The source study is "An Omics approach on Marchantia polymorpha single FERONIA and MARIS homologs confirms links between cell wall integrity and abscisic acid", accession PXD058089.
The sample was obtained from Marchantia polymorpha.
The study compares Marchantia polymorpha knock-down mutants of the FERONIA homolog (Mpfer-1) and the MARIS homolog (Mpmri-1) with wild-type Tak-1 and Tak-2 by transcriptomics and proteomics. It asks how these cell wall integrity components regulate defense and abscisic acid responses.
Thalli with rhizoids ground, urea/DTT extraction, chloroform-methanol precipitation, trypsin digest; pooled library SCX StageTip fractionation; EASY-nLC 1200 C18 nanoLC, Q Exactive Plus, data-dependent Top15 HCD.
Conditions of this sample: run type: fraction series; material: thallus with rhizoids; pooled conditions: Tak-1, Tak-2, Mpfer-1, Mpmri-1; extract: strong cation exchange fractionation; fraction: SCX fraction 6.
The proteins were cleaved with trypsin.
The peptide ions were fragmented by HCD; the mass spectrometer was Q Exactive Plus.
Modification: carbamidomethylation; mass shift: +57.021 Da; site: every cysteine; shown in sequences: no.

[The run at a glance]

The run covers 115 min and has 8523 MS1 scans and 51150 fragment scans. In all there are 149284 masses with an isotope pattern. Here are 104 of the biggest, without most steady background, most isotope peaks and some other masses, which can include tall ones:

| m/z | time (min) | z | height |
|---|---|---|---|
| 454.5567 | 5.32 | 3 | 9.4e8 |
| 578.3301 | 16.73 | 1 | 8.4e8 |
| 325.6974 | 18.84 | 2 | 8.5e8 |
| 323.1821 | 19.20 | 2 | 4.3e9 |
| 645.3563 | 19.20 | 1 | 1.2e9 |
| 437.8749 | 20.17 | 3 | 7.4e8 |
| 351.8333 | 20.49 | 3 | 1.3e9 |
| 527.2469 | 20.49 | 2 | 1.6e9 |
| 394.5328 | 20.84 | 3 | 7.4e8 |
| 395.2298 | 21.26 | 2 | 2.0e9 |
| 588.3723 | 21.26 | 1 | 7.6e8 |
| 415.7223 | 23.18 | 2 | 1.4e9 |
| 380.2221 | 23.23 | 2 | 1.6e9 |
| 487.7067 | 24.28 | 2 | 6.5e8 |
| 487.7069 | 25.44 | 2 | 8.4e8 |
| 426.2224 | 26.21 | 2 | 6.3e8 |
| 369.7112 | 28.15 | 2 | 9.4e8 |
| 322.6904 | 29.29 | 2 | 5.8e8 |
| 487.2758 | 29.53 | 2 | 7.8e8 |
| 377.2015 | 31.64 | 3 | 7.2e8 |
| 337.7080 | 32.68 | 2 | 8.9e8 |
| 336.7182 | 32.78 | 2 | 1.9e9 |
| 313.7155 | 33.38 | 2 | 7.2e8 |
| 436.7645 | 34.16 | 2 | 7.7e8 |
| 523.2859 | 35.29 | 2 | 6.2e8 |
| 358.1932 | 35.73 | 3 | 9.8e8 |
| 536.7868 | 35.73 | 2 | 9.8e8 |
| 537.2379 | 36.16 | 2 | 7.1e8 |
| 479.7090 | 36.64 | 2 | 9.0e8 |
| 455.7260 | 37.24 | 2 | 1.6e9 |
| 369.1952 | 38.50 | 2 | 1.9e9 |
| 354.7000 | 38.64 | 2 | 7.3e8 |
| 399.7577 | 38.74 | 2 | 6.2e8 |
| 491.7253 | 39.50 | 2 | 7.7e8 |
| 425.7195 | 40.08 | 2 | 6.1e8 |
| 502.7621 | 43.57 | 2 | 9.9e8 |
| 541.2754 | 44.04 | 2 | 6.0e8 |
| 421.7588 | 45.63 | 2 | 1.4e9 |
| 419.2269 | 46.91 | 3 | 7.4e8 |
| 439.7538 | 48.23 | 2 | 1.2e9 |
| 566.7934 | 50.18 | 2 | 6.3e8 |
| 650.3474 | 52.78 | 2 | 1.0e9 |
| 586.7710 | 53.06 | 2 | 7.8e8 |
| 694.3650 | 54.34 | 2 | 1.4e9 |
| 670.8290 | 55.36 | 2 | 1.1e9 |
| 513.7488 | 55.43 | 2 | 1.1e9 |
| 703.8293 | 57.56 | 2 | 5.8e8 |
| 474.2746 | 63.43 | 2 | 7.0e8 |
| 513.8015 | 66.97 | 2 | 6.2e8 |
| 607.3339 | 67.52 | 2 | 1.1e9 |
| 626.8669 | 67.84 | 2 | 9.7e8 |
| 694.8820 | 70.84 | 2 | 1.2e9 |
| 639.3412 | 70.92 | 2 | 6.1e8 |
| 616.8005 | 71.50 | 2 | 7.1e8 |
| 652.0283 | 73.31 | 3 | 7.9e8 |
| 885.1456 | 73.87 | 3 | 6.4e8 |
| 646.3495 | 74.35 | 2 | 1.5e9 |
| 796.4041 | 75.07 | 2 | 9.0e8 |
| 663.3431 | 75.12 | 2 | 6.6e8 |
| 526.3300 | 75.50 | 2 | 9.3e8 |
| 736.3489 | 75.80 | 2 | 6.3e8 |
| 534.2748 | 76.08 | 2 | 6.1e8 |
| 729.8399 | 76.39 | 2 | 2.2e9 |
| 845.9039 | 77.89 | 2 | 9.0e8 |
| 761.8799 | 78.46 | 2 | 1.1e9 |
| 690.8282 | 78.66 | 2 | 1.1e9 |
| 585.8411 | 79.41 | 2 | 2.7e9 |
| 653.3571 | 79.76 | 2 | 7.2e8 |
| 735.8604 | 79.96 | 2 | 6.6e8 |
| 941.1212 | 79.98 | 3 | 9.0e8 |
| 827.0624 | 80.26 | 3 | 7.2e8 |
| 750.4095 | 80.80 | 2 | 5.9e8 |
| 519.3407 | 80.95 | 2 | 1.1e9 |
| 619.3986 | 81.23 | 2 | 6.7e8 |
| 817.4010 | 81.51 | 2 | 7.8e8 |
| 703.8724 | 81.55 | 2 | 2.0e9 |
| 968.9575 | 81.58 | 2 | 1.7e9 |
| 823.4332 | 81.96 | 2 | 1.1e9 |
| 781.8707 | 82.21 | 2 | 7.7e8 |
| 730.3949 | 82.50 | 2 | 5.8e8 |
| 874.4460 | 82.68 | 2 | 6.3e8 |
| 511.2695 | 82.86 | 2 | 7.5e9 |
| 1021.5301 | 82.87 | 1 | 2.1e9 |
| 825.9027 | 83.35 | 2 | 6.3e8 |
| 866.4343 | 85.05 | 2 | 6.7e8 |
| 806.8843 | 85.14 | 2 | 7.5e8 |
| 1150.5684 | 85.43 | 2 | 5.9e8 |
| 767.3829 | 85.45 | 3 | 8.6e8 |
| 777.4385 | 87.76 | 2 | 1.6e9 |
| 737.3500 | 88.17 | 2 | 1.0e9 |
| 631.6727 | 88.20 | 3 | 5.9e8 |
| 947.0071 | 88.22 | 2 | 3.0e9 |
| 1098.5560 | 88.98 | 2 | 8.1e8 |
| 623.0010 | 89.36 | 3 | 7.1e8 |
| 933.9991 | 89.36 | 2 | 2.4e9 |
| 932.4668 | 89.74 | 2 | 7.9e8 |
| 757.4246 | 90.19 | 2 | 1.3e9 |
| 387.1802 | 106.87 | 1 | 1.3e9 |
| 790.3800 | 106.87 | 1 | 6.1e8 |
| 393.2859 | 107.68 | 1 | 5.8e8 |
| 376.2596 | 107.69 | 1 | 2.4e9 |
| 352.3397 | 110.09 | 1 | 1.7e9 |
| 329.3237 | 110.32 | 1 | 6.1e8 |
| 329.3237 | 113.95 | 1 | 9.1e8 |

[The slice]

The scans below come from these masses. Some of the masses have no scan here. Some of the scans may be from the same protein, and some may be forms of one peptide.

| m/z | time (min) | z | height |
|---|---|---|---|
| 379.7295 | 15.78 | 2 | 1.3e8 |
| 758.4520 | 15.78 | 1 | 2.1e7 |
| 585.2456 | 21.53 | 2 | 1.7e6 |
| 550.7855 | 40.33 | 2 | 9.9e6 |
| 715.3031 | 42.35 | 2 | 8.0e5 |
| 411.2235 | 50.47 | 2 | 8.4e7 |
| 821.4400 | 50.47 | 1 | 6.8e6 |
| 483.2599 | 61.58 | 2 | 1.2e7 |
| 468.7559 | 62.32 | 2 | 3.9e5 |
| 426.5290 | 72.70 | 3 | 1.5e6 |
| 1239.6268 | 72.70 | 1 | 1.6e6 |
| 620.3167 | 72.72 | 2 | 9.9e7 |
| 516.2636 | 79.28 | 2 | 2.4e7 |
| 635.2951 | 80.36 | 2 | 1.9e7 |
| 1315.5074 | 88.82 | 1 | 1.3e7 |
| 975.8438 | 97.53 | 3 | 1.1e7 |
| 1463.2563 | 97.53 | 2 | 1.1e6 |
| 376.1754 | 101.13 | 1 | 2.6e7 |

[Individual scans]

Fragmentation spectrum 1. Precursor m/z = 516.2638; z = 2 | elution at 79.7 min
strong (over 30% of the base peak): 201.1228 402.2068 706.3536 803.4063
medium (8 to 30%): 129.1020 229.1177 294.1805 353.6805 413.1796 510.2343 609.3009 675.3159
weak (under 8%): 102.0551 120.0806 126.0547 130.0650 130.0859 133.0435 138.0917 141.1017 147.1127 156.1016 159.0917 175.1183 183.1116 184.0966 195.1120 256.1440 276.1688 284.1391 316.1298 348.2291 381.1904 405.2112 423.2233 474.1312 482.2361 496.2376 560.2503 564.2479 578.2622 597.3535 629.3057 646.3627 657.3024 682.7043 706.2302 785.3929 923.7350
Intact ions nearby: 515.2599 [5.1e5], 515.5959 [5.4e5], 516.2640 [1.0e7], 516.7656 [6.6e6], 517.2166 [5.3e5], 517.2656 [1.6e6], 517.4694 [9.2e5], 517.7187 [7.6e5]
Interpreted peaks: y1 at 147.11 | y2 at 294.18 | y5 at 706.35 | y5++ at 353.68 | y6 at 803.41 | y6++ at 402.21 | b2 at 229.12 | b4 at 423.22 | b5 at 609.30 | y1-H2O at 129.10 | y1-NH3 at 130.09 | y2-H2O at 276.17 | y6-H2O at 785.39 | b4-H2O at 405.21 | a2 at 201.12 | int. PP at 195.11 | int. PW-CO at 256.14 | int. PW at 284.14 | int. WE at 316.13 | int. PPW at 381.19 | int. PWE at 413.18 | int. PPWE at 510.23 | int. PWEF at 560.25 | int. PPWEF at 657.30 | imm(E) at 102.06 | imm(F) at 120.08 | imm(W) at 159.09
Match: DLPPWEFK
Certainty: 99%

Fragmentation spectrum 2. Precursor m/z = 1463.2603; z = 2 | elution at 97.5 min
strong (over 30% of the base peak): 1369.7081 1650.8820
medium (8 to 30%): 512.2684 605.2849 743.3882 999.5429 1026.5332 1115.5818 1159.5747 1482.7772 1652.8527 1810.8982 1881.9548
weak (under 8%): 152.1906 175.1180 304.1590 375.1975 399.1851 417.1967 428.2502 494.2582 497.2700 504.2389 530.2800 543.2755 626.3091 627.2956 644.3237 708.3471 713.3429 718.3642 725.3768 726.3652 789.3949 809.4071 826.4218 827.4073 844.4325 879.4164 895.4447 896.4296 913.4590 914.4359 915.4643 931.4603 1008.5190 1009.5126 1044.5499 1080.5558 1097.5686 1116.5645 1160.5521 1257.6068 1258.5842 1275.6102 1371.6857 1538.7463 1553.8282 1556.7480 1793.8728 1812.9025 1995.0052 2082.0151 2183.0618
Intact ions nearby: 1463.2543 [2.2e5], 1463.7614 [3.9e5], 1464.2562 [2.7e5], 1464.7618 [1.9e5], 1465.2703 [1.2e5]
Interpreted peaks: y1 at 175.12 | y2 at 304.16 | y3 at 375.20 | y4 at 504.24 | y5 at 605.28 | y6 at 718.36 | y7 at 789.39 | y9 at 999.54 | y10 at 1159.57 | y12 at 1369.71 | y13 at 1482.78 | y14 at 1553.83 | y15 at 1650.88 | y16 at 1810.90 | y17 at 1881.95 | y18 at 1995.01 | y20 at 2183.06 | b4 at 417.20 | b5 at 530.28 | b6 at 644.32 | b7 at 743.39 | b8 at 844.43 | b9 at 931.46 | b10 at 1044.55 | b11 at 1115.58 | b12 at 1275.61 | y16-NH3 at 1793.87 | b4-H2O at 399.19 | b5-H2O at 512.27 | b6-H2O at 626.31 | b6-NH3 at 627.30 | b7-H2O at 725.38 | b7-NH3 at 726.37 | b8-H2O at 826.42 | b8-NH3 at 827.41 | b9-H2O at 913.46 | b9-NH3 at 914.44 | b10-H2O at 1026.53 | b11-H2O at 1097.57 | b12-H2O at 1257.61 | b12-NH3 at 1258.58 | int. TLNV at 428.25
Match: SIDTLNVTSLACPALPLCPLAITEAER
Certainty: 99%

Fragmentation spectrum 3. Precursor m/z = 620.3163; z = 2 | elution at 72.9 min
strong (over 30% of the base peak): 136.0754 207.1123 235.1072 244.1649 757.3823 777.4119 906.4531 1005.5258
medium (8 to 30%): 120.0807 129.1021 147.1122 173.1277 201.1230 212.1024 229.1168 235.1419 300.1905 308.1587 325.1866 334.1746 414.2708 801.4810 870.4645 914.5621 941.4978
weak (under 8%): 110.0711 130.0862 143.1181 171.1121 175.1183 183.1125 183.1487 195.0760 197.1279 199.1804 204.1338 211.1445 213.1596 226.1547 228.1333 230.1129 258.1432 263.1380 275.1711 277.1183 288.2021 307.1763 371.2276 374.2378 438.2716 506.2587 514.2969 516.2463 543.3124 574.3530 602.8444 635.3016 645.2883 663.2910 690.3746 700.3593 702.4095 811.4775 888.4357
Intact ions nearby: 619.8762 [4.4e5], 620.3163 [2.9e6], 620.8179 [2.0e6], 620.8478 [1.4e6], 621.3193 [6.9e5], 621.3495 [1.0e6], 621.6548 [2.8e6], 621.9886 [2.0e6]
Interpreted peaks: y1 at 147.11 | y2 at 244.16 | y4 at 414.27 | y5 at 543.31 | y6 at 690.37 | y7 at 777.41 | y8 at 906.45 | y9 at 1005.53 | b2 at 235.11 | b3 at 334.17 | y1-H2O at 129.10 | y1-NH3 at 130.09 | y2-H2O at 226.15 | y8-H2O at 888.44 | a2 at 207.11 | int. GL-CO at 143.12 | int. GL at 171.11 | int. LP-CO at 183.15 | int. LP at 211.14 | int. VE at 229.12 | int. YV-CO at 235.14 | int. YV at 263.14 | int. FE at 277.12 | imm(F) at 120.08 | imm(Y) at 136.08
Match: AYVESFEGLPK
Certainty: 99%
Further peaks fit a co-eluting peptide: SLVALGGEPEIR, charge 2, m/z 620.85; its peaks: y1 at 175.12 | b2 at 201.12 | y2 at 288.20 | b3 at 300.19 | b4 at 371.23 | y4 at 514.30 | y6 at 700.36 | y7 at 757.38 | y8 at 870.46 | y9 at 941.50

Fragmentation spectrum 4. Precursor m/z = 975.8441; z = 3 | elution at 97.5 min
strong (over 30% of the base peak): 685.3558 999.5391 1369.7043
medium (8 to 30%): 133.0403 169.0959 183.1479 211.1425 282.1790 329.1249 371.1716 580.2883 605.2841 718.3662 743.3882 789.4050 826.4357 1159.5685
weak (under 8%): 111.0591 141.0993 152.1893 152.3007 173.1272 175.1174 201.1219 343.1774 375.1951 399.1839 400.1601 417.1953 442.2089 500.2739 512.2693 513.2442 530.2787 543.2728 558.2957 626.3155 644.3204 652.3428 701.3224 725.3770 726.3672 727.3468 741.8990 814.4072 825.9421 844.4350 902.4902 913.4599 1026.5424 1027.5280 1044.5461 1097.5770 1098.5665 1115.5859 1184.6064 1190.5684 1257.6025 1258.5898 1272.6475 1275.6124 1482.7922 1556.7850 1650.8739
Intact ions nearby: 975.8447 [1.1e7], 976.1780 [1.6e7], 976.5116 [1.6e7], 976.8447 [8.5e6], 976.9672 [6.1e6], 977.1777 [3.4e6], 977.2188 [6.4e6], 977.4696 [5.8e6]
The same neutral mass as scan 2, at another charge and at about the same time. The peaks in common include scan 2's y5, y6, y7, y9, y10, y12, y13 and y15.
Interpreted peaks: y1 at 175.12 | y3 at 375.20 | y5 at 605.28 | y6 at 718.37 | y7 at 789.41 | y8 at 902.49 | y9 at 999.54 | y9++ at 500.27 | y10 at 1159.57 | y10++ at 580.29 | y11 at 1272.65 | y12 at 1369.70 | y12++ at 685.36 | y13 at 1482.79 | y13++ at 741.90 | y15 at 1650.87 | y15++ at 825.94 | b2 at 201.12 | b4 at 417.20 | b5 at 530.28 | b6 at 644.32 | b7 at 743.39 | b8 at 844.44 | b10 at 1044.55 | b11 at 1115.59 | b12 at 1275.61 | b15 at 1556.79 | b4-H2O at 399.18 | b5-H2O at 512.27 | b6-H2O at 626.32 | b7-H2O at 725.38 | b7-NH3 at 726.37 | b9-H2O at 913.46 | b10-H2O at 1026.54 | b10-NH3 at 1027.53 | b11-H2O at 1097.58 | b11-NH3 at 1098.57 | b12-H2O at 1257.60 | b12-NH3 at 1258.59 | a2 at 173.13 | int. PA at 169.10 | int. LP-CO at 183.15 | int. LP at 211.14 | int. PAL at 282.18 | int. ACP at 329.12 | int. PLC at 371.17 | int. ACPA at 400.16 | int. LACP at 442.21 | int. PALPLC at 652.34 | imm(C(cam)) at 133.04
Match: SIDTLNVTSLACPALPLCPLAITEAER
Certainty: 99%

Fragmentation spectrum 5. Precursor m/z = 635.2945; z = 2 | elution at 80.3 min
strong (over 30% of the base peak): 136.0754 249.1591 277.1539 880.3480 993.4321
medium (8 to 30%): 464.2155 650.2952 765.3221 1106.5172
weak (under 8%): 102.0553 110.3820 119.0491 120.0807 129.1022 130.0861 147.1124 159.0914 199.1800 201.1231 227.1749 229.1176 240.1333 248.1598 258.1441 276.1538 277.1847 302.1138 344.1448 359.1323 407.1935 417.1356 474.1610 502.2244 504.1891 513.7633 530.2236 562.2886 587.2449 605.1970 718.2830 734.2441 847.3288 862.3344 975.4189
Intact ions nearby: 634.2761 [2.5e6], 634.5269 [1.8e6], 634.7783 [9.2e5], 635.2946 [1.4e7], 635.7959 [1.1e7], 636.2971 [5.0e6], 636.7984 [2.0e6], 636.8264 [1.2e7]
Interpreted peaks: y1 at 147.11 | y2 at 276.15 | y3 at 407.19 | y4 at 464.22 | y5 at 650.30 | y6 at 765.32 | y7 at 880.35 | y8 at 993.43 | y9 at 1106.52 | b2 at 277.15 | y1-H2O at 129.10 | y1-NH3 at 130.09 | y2-H2O at 258.14 | y7-H2O at 862.33 | y8-H2O at 975.42 | a2 at 249.16 | int. LI-CO at 199.18 | int. ID-CO at 201.12 | int. LI at 227.17 | int. ID at 229.12 | int. DW at 302.11 | int. IDD at 344.14 | int. DWG at 359.13 | int. DDWG at 474.16 | int. WGME at 504.19 | int. IDDW at 530.22 | imm(E) at 102.06 | imm(Y) at 136.08 | imm(W) at 159.09
Match: YLIDDWGMEK
Certainty: 99%

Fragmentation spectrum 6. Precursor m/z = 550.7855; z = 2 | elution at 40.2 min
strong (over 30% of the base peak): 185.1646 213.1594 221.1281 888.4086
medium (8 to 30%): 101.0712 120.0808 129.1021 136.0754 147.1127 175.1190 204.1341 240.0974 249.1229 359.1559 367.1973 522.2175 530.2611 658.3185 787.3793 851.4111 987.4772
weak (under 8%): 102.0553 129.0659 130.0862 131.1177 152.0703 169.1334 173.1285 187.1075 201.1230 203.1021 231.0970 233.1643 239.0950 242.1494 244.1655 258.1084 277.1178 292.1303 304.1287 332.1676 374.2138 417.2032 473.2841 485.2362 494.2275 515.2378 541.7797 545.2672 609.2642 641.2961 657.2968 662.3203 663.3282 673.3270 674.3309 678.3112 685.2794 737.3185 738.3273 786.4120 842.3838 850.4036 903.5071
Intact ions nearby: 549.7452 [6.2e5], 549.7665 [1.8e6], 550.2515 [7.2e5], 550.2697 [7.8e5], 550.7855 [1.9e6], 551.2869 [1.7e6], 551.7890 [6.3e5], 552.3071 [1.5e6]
Interpreted peaks: y1 at 147.11 | y2 at 204.13 | y3 at 367.20 | y4 at 530.26 | y5 at 658.32 | y7 at 888.41 | y8 at 987.48 | b2 at 213.16 | y1-H2O at 129.10 | y1-NH3 at 130.09 | y2-NH3 at 187.11 | y5-NH3 at 641.30 | y8-H2O++ at 485.24 | a2 at 185.16 | precursor-H2O++ at 541.78 | int. VT-CO at 173.13 | int. VT at 201.12 | int. TE-CO at 203.10 | int. TE at 231.10 | int. EQ-H2O at 240.10 | int. EQ at 258.11 | int. QY at 292.13 | int. TEQ at 359.16 | int. TEQY at 522.22 | imm(Q) at 101.07 | imm(E) at 102.06 | imm(Y) at 136.08
Match: LVTEQYYGK
Certainty: 99%

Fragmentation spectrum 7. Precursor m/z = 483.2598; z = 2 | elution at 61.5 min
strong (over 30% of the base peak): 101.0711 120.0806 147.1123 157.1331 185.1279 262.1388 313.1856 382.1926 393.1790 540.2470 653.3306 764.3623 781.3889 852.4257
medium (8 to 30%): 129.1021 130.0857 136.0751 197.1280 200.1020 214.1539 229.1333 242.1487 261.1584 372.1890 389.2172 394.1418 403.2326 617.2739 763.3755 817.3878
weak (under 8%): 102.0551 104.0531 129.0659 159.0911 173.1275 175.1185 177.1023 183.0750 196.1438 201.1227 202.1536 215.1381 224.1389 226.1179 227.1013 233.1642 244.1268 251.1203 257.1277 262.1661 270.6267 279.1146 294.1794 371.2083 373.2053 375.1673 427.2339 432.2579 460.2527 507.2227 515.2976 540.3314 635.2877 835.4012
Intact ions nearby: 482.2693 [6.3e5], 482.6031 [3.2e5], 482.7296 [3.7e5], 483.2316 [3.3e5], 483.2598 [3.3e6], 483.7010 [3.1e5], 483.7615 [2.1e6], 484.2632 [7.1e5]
Interpreted peaks: y1 at 147.11 | y2 at 262.14 | y3 at 393.18 | y4 at 540.25 | y4++ at 270.63 | y5 at 653.33 | y6 at 781.39 | y7 at 852.43 | b2 at 185.13 | b3 at 313.19 | y1-H2O at 129.10 | y1-NH3 at 130.09 | y2-H2O at 244.13 | y3-H2O at 375.17 | y6-H2O at 763.38 | y6-NH3 at 764.36 | y6-H2O++ at 382.19 | y7-NH3 at 835.40 | a2 at 157.13 | int. AQ at 200.10 | int. QI-CO at 214.15 | int. IF-CO at 233.16 | int. QI at 242.15 | int. FM-CO at 251.12 | int. IF at 261.16 | int. FM at 279.11 | int. QIF at 389.22 | int. FMD at 394.14 | int. AQIF at 460.25 | int. IFMD at 507.22 | imm(Q) at 101.07 | imm(M) at 104.05 | imm(F) at 120.08
Match: LAQIFMDK
Certainty: 99%

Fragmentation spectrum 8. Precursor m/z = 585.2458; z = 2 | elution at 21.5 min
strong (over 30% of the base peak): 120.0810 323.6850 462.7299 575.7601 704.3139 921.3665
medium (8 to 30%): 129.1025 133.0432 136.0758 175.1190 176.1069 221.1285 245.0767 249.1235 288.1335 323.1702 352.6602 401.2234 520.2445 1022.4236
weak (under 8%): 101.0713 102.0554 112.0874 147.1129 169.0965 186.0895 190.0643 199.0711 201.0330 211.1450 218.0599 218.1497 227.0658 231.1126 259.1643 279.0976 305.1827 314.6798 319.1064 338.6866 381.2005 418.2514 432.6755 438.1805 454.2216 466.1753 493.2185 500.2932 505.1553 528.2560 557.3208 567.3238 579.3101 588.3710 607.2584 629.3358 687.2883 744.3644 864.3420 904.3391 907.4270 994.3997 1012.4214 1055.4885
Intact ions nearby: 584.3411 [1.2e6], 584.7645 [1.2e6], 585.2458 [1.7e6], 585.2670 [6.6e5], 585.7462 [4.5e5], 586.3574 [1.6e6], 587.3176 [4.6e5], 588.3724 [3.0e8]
Interpreted peaks: y1 at 175.12 | y4 at 493.22 | y5 at 607.26 | y6 at 704.31 | y6++ at 352.66 | y7 at 864.34 | y7++ at 432.68 | y8 at 921.37 | b2 at 249.12 | b4 at 466.18 | y6-NH3 at 687.29 | y8-NH3 at 904.34 | b2-H2O at 231.11 | b3-H2O at 288.13 | a2 at 221.13 | a4 at 438.18 | int. GC-CO at 190.06 | int. GC at 218.06 | int. TGC at 319.11 | imm(R-NH3) at 112.09 | imm(F) at 120.08 | imm(C(cam)) at 133.04
Match: FTGCPNGCTR
Certainty: 99%

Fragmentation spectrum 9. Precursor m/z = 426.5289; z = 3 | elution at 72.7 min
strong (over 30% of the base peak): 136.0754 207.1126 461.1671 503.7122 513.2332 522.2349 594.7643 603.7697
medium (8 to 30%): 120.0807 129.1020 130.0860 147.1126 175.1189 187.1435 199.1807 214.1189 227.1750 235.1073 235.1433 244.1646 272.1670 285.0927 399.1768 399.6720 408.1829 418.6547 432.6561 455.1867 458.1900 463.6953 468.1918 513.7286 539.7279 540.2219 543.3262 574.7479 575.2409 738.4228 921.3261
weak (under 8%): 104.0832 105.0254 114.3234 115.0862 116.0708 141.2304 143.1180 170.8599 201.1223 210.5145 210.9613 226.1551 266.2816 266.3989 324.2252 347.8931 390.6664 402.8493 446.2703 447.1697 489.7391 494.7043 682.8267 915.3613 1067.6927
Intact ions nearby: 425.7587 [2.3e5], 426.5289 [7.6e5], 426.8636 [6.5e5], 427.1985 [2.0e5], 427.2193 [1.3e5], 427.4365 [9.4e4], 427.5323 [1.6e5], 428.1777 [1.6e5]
Relative to scan 3, the neutral mass is about 37.95 Da heavier. The peaks in common include scan 3's b2, y1 and y2.
Interpreted peaks: y1 at 147.11 | y2 at 244.16 | y7++ at 408.18 | y9++ at 522.23 | y10++ at 603.77 | y10+++ at 402.85 | b2 at 235.11 | b8 at 921.33 | y1-H2O at 129.10 | y1-NH3 at 130.09 | y2-H2O at 226.16 | y7-H2O++ at 399.18 | y7-NH3++ at 399.67 | y8-H2O++ at 463.70 | y9-H2O++ at 513.23 | y9-NH3++ at 513.73 | y10-H2O++ at 594.76 | a2 at 207.11 | imm(F) at 120.08 | imm(Y) at 136.08
Match: AYVESFEGLPK with a calcium ion in place of two protons (+37.947 Da); the site is not settled
Certainty: 90%

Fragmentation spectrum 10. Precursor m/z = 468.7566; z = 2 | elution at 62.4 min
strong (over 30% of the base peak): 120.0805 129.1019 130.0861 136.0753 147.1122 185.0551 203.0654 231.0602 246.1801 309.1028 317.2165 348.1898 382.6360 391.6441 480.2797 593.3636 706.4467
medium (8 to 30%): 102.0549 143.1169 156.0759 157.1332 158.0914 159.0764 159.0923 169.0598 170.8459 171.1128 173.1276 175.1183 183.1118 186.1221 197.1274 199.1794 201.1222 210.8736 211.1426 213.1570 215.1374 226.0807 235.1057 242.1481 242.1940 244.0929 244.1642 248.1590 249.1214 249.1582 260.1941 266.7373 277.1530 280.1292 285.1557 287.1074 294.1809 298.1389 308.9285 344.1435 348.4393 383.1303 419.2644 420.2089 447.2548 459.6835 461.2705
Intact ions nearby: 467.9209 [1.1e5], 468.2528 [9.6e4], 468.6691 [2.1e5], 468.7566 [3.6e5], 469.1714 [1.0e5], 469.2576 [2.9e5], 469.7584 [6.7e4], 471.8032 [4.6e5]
Interpreted peaks: y1 at 147.11 | y2 at 246.18 | y3 at 317.22 | y4 at 480.28 | y5 at 593.36 | y6 at 706.45 | b2 at 231.06 | b3 at 344.14 | y1-H2O at 129.10 | y1-NH3 at 130.09 | a2 at 203.07 | int. LYA at 348.19 | int. LYAV at 447.25 | int. ILYA at 461.27 | imm(Y) at 136.08
Match: DDILYAVK
Certainty: 99%

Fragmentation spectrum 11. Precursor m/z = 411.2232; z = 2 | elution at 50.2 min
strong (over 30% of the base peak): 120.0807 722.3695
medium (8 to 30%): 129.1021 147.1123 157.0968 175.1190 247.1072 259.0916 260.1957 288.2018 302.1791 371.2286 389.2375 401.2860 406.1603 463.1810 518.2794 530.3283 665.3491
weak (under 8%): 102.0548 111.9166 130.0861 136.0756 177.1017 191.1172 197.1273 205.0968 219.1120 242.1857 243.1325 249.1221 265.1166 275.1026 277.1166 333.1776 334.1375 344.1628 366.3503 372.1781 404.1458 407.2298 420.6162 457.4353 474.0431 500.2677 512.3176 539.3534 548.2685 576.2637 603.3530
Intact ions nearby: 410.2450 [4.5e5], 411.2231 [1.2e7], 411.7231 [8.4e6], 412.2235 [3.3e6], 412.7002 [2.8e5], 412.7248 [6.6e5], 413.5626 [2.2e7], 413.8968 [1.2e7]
Interpreted peaks: y1 at 147.11 | y2 at 260.20 | y3 at 389.24 | y4 at 518.28 | y5 at 665.35 | y5++ at 333.18 | y6 at 722.37 | b2 at 157.10 | y1-NH3 at 130.09 | y2-H2O at 242.19 | y3-H2O at 371.23 | y4-H2O at 500.27 | a2 at 129.10 | int. GF-CO at 177.10 | int. GF at 205.10 | int. EL at 243.13 | int. FE-CO at 249.12 | int. EE at 259.09 | int. FE at 277.12 | int. GFE at 334.14 | int. EEL at 372.18 | int. FEE at 406.16 | int. GFEE at 463.18 | imm(E) at 102.05 | imm(F) at 120.08
Match: VGFEELK
Certainty: 99%

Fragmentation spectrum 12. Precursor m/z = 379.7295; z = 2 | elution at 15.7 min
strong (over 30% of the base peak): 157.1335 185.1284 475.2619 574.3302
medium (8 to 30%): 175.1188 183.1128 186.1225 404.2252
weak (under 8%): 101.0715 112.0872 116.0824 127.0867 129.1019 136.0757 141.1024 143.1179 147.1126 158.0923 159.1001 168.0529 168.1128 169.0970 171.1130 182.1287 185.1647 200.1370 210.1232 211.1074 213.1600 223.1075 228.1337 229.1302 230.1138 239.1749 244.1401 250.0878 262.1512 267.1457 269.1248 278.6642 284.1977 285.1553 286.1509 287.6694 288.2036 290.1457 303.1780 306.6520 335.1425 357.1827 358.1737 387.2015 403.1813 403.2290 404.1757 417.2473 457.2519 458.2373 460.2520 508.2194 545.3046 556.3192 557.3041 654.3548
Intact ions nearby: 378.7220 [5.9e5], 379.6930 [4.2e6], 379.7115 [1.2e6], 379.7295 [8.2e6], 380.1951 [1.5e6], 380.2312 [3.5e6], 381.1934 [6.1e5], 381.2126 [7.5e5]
Interpreted peaks: y1 at 175.12 | y2 at 303.18 | y3 at 404.23 | y4 at 475.26 | y5 at 574.33 | y5++ at 287.67 | b2 at 185.13 | b3 at 284.20 | y1-NH3 at 158.09 | y2-NH3 at 286.15 | y3-NH3 at 387.20 | y4-H2O at 457.25 | y4-NH3 at 458.24 | y4-H2O++ at 229.13 | y5-H2O at 556.32 | y5-NH3 at 557.30 | y5-H2O++ at 278.66 | a2 at 157.13 | int. VA-CO at 143.12 | int. VA at 171.11 | int. IV-CO at 185.16 | int. IV at 213.16 | int. TQ at 230.11 | imm(Q) at 101.07 | imm(R-NH3) at 112.09
Match: AIVATQR
Certainty: 99%

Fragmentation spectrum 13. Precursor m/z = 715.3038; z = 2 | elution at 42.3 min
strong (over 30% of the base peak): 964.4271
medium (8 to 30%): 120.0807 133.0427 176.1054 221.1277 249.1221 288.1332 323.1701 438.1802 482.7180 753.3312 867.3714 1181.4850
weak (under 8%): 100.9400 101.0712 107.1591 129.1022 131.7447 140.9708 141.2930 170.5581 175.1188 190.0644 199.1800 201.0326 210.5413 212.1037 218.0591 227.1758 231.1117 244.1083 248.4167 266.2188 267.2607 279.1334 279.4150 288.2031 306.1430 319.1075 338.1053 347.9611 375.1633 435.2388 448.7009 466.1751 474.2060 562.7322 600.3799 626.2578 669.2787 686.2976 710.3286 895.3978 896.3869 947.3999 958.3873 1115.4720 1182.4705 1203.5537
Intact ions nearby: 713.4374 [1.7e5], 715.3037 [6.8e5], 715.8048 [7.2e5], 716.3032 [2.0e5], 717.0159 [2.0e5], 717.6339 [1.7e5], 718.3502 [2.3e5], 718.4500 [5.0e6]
Relative to scan 8, the neutral mass is about 260.12 Da heavier. The peaks in common include that scan's b2 and b4. Shifted by that mass, divided by the ion's charge: that scan's y1 to 435.24 (y3 here), y4 to 753.33 (y6 here), y5 to 867.37 (y7 here), y6 to 964.43 (y8 here), y6++ to 482.72 (y8++ here).
Interpreted peaks: y2 at 279.13 | y3 at 435.24 | y6 at 753.33 | y7 at 867.37 | y8 at 964.43 | y8++ at 482.72 | y9++ at 562.73 | y10 at 1181.49 | b2 at 249.12 | b3 at 306.14 | b4 at 466.18 | y8-NH3 at 947.40 | y8-NH3++ at 474.21 | b2-H2O at 231.11 | b3-H2O at 288.13 | a2 at 221.13 | a4 at 438.18 | int. GC-CO at 190.06 | int. PN at 212.10 | int. GC at 218.06 | int. TGC at 319.11 | int. PNGCTR at 686.30 | imm(F) at 120.08 | imm(C(cam)) at 133.04
Match: FTGCPNGCTRPY
Certainty: 99%

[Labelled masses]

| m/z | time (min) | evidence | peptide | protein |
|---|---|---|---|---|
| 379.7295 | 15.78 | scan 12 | AIVATQR | assimilatory sulfite reductase (ferredoxin) (A0A176W3K7) |
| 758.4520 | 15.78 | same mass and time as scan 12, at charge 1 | AIVATQR | assimilatory sulfite reductase (ferredoxin) (A0A176W3K7) |
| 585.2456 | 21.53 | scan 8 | FTGCPNGCTR | assimilatory sulfite reductase (ferredoxin) (A0A176W3K7) |
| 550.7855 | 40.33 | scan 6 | LVTEQYYGK | assimilatory sulfite reductase (ferredoxin) (A0A176W3K7) |
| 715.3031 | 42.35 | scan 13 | FTGCPNGCTRPY | assimilatory sulfite reductase (ferredoxin) (A0A176W3K7) |
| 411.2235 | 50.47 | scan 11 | VGFEELK | assimilatory sulfite reductase (ferredoxin) (A0A176W3K7) |
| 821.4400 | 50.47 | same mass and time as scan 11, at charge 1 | VGFEELK | assimilatory sulfite reductase (ferredoxin) (A0A176W3K7) |
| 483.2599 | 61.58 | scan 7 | LAQIFMDK | assimilatory sulfite reductase (ferredoxin) (A0A176W3K7) |
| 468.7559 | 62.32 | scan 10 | DDILYAVK | assimilatory sulfite reductase (ferredoxin) (A0A176W3K7) |
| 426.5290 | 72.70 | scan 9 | AYVESFEGLPK plus a calcium ion in place of two protons (+37.947 Da), site not determined | assimilatory sulfite reductase (ferredoxin) (A0A176W3K7) |
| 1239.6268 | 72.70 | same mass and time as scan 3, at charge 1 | AYVESFEGLPK | assimilatory sulfite reductase (ferredoxin) (A0A176W3K7) |
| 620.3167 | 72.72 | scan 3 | AYVESFEGLPK | assimilatory sulfite reductase (ferredoxin) (A0A176W3K7) |
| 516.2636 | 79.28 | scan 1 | DLPPWEFK | assimilatory sulfite reductase (ferredoxin) (A0A176W3K7) |
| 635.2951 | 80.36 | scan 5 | YLIDDWGMEK | assimilatory sulfite reductase (ferredoxin) (A0A176W3K7) |
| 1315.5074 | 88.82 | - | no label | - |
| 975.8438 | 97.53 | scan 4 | SIDTLNVTSLACPALPLCPLAITEAER | assimilatory sulfite reductase (ferredoxin) (A0A176W3K7) |
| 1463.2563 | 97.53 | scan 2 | SIDTLNVTSLACPALPLCPLAITEAER | assimilatory sulfite reductase (ferredoxin) (A0A176W3K7) |
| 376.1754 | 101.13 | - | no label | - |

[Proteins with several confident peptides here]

- Scans 1, 2, 3, 4, 5, 6, 7, 8, 9, 10, 11, 12 and 13: 11 peptides of assimilatory sulfite reductase (ferredoxin) (AXG93_2520s1130, A0A176W3K7). These scans cover residues 463-477, 492-501, 504-512, 519-526, 604-630, 658-669, 696-703 and 738-755 of its 804 residues.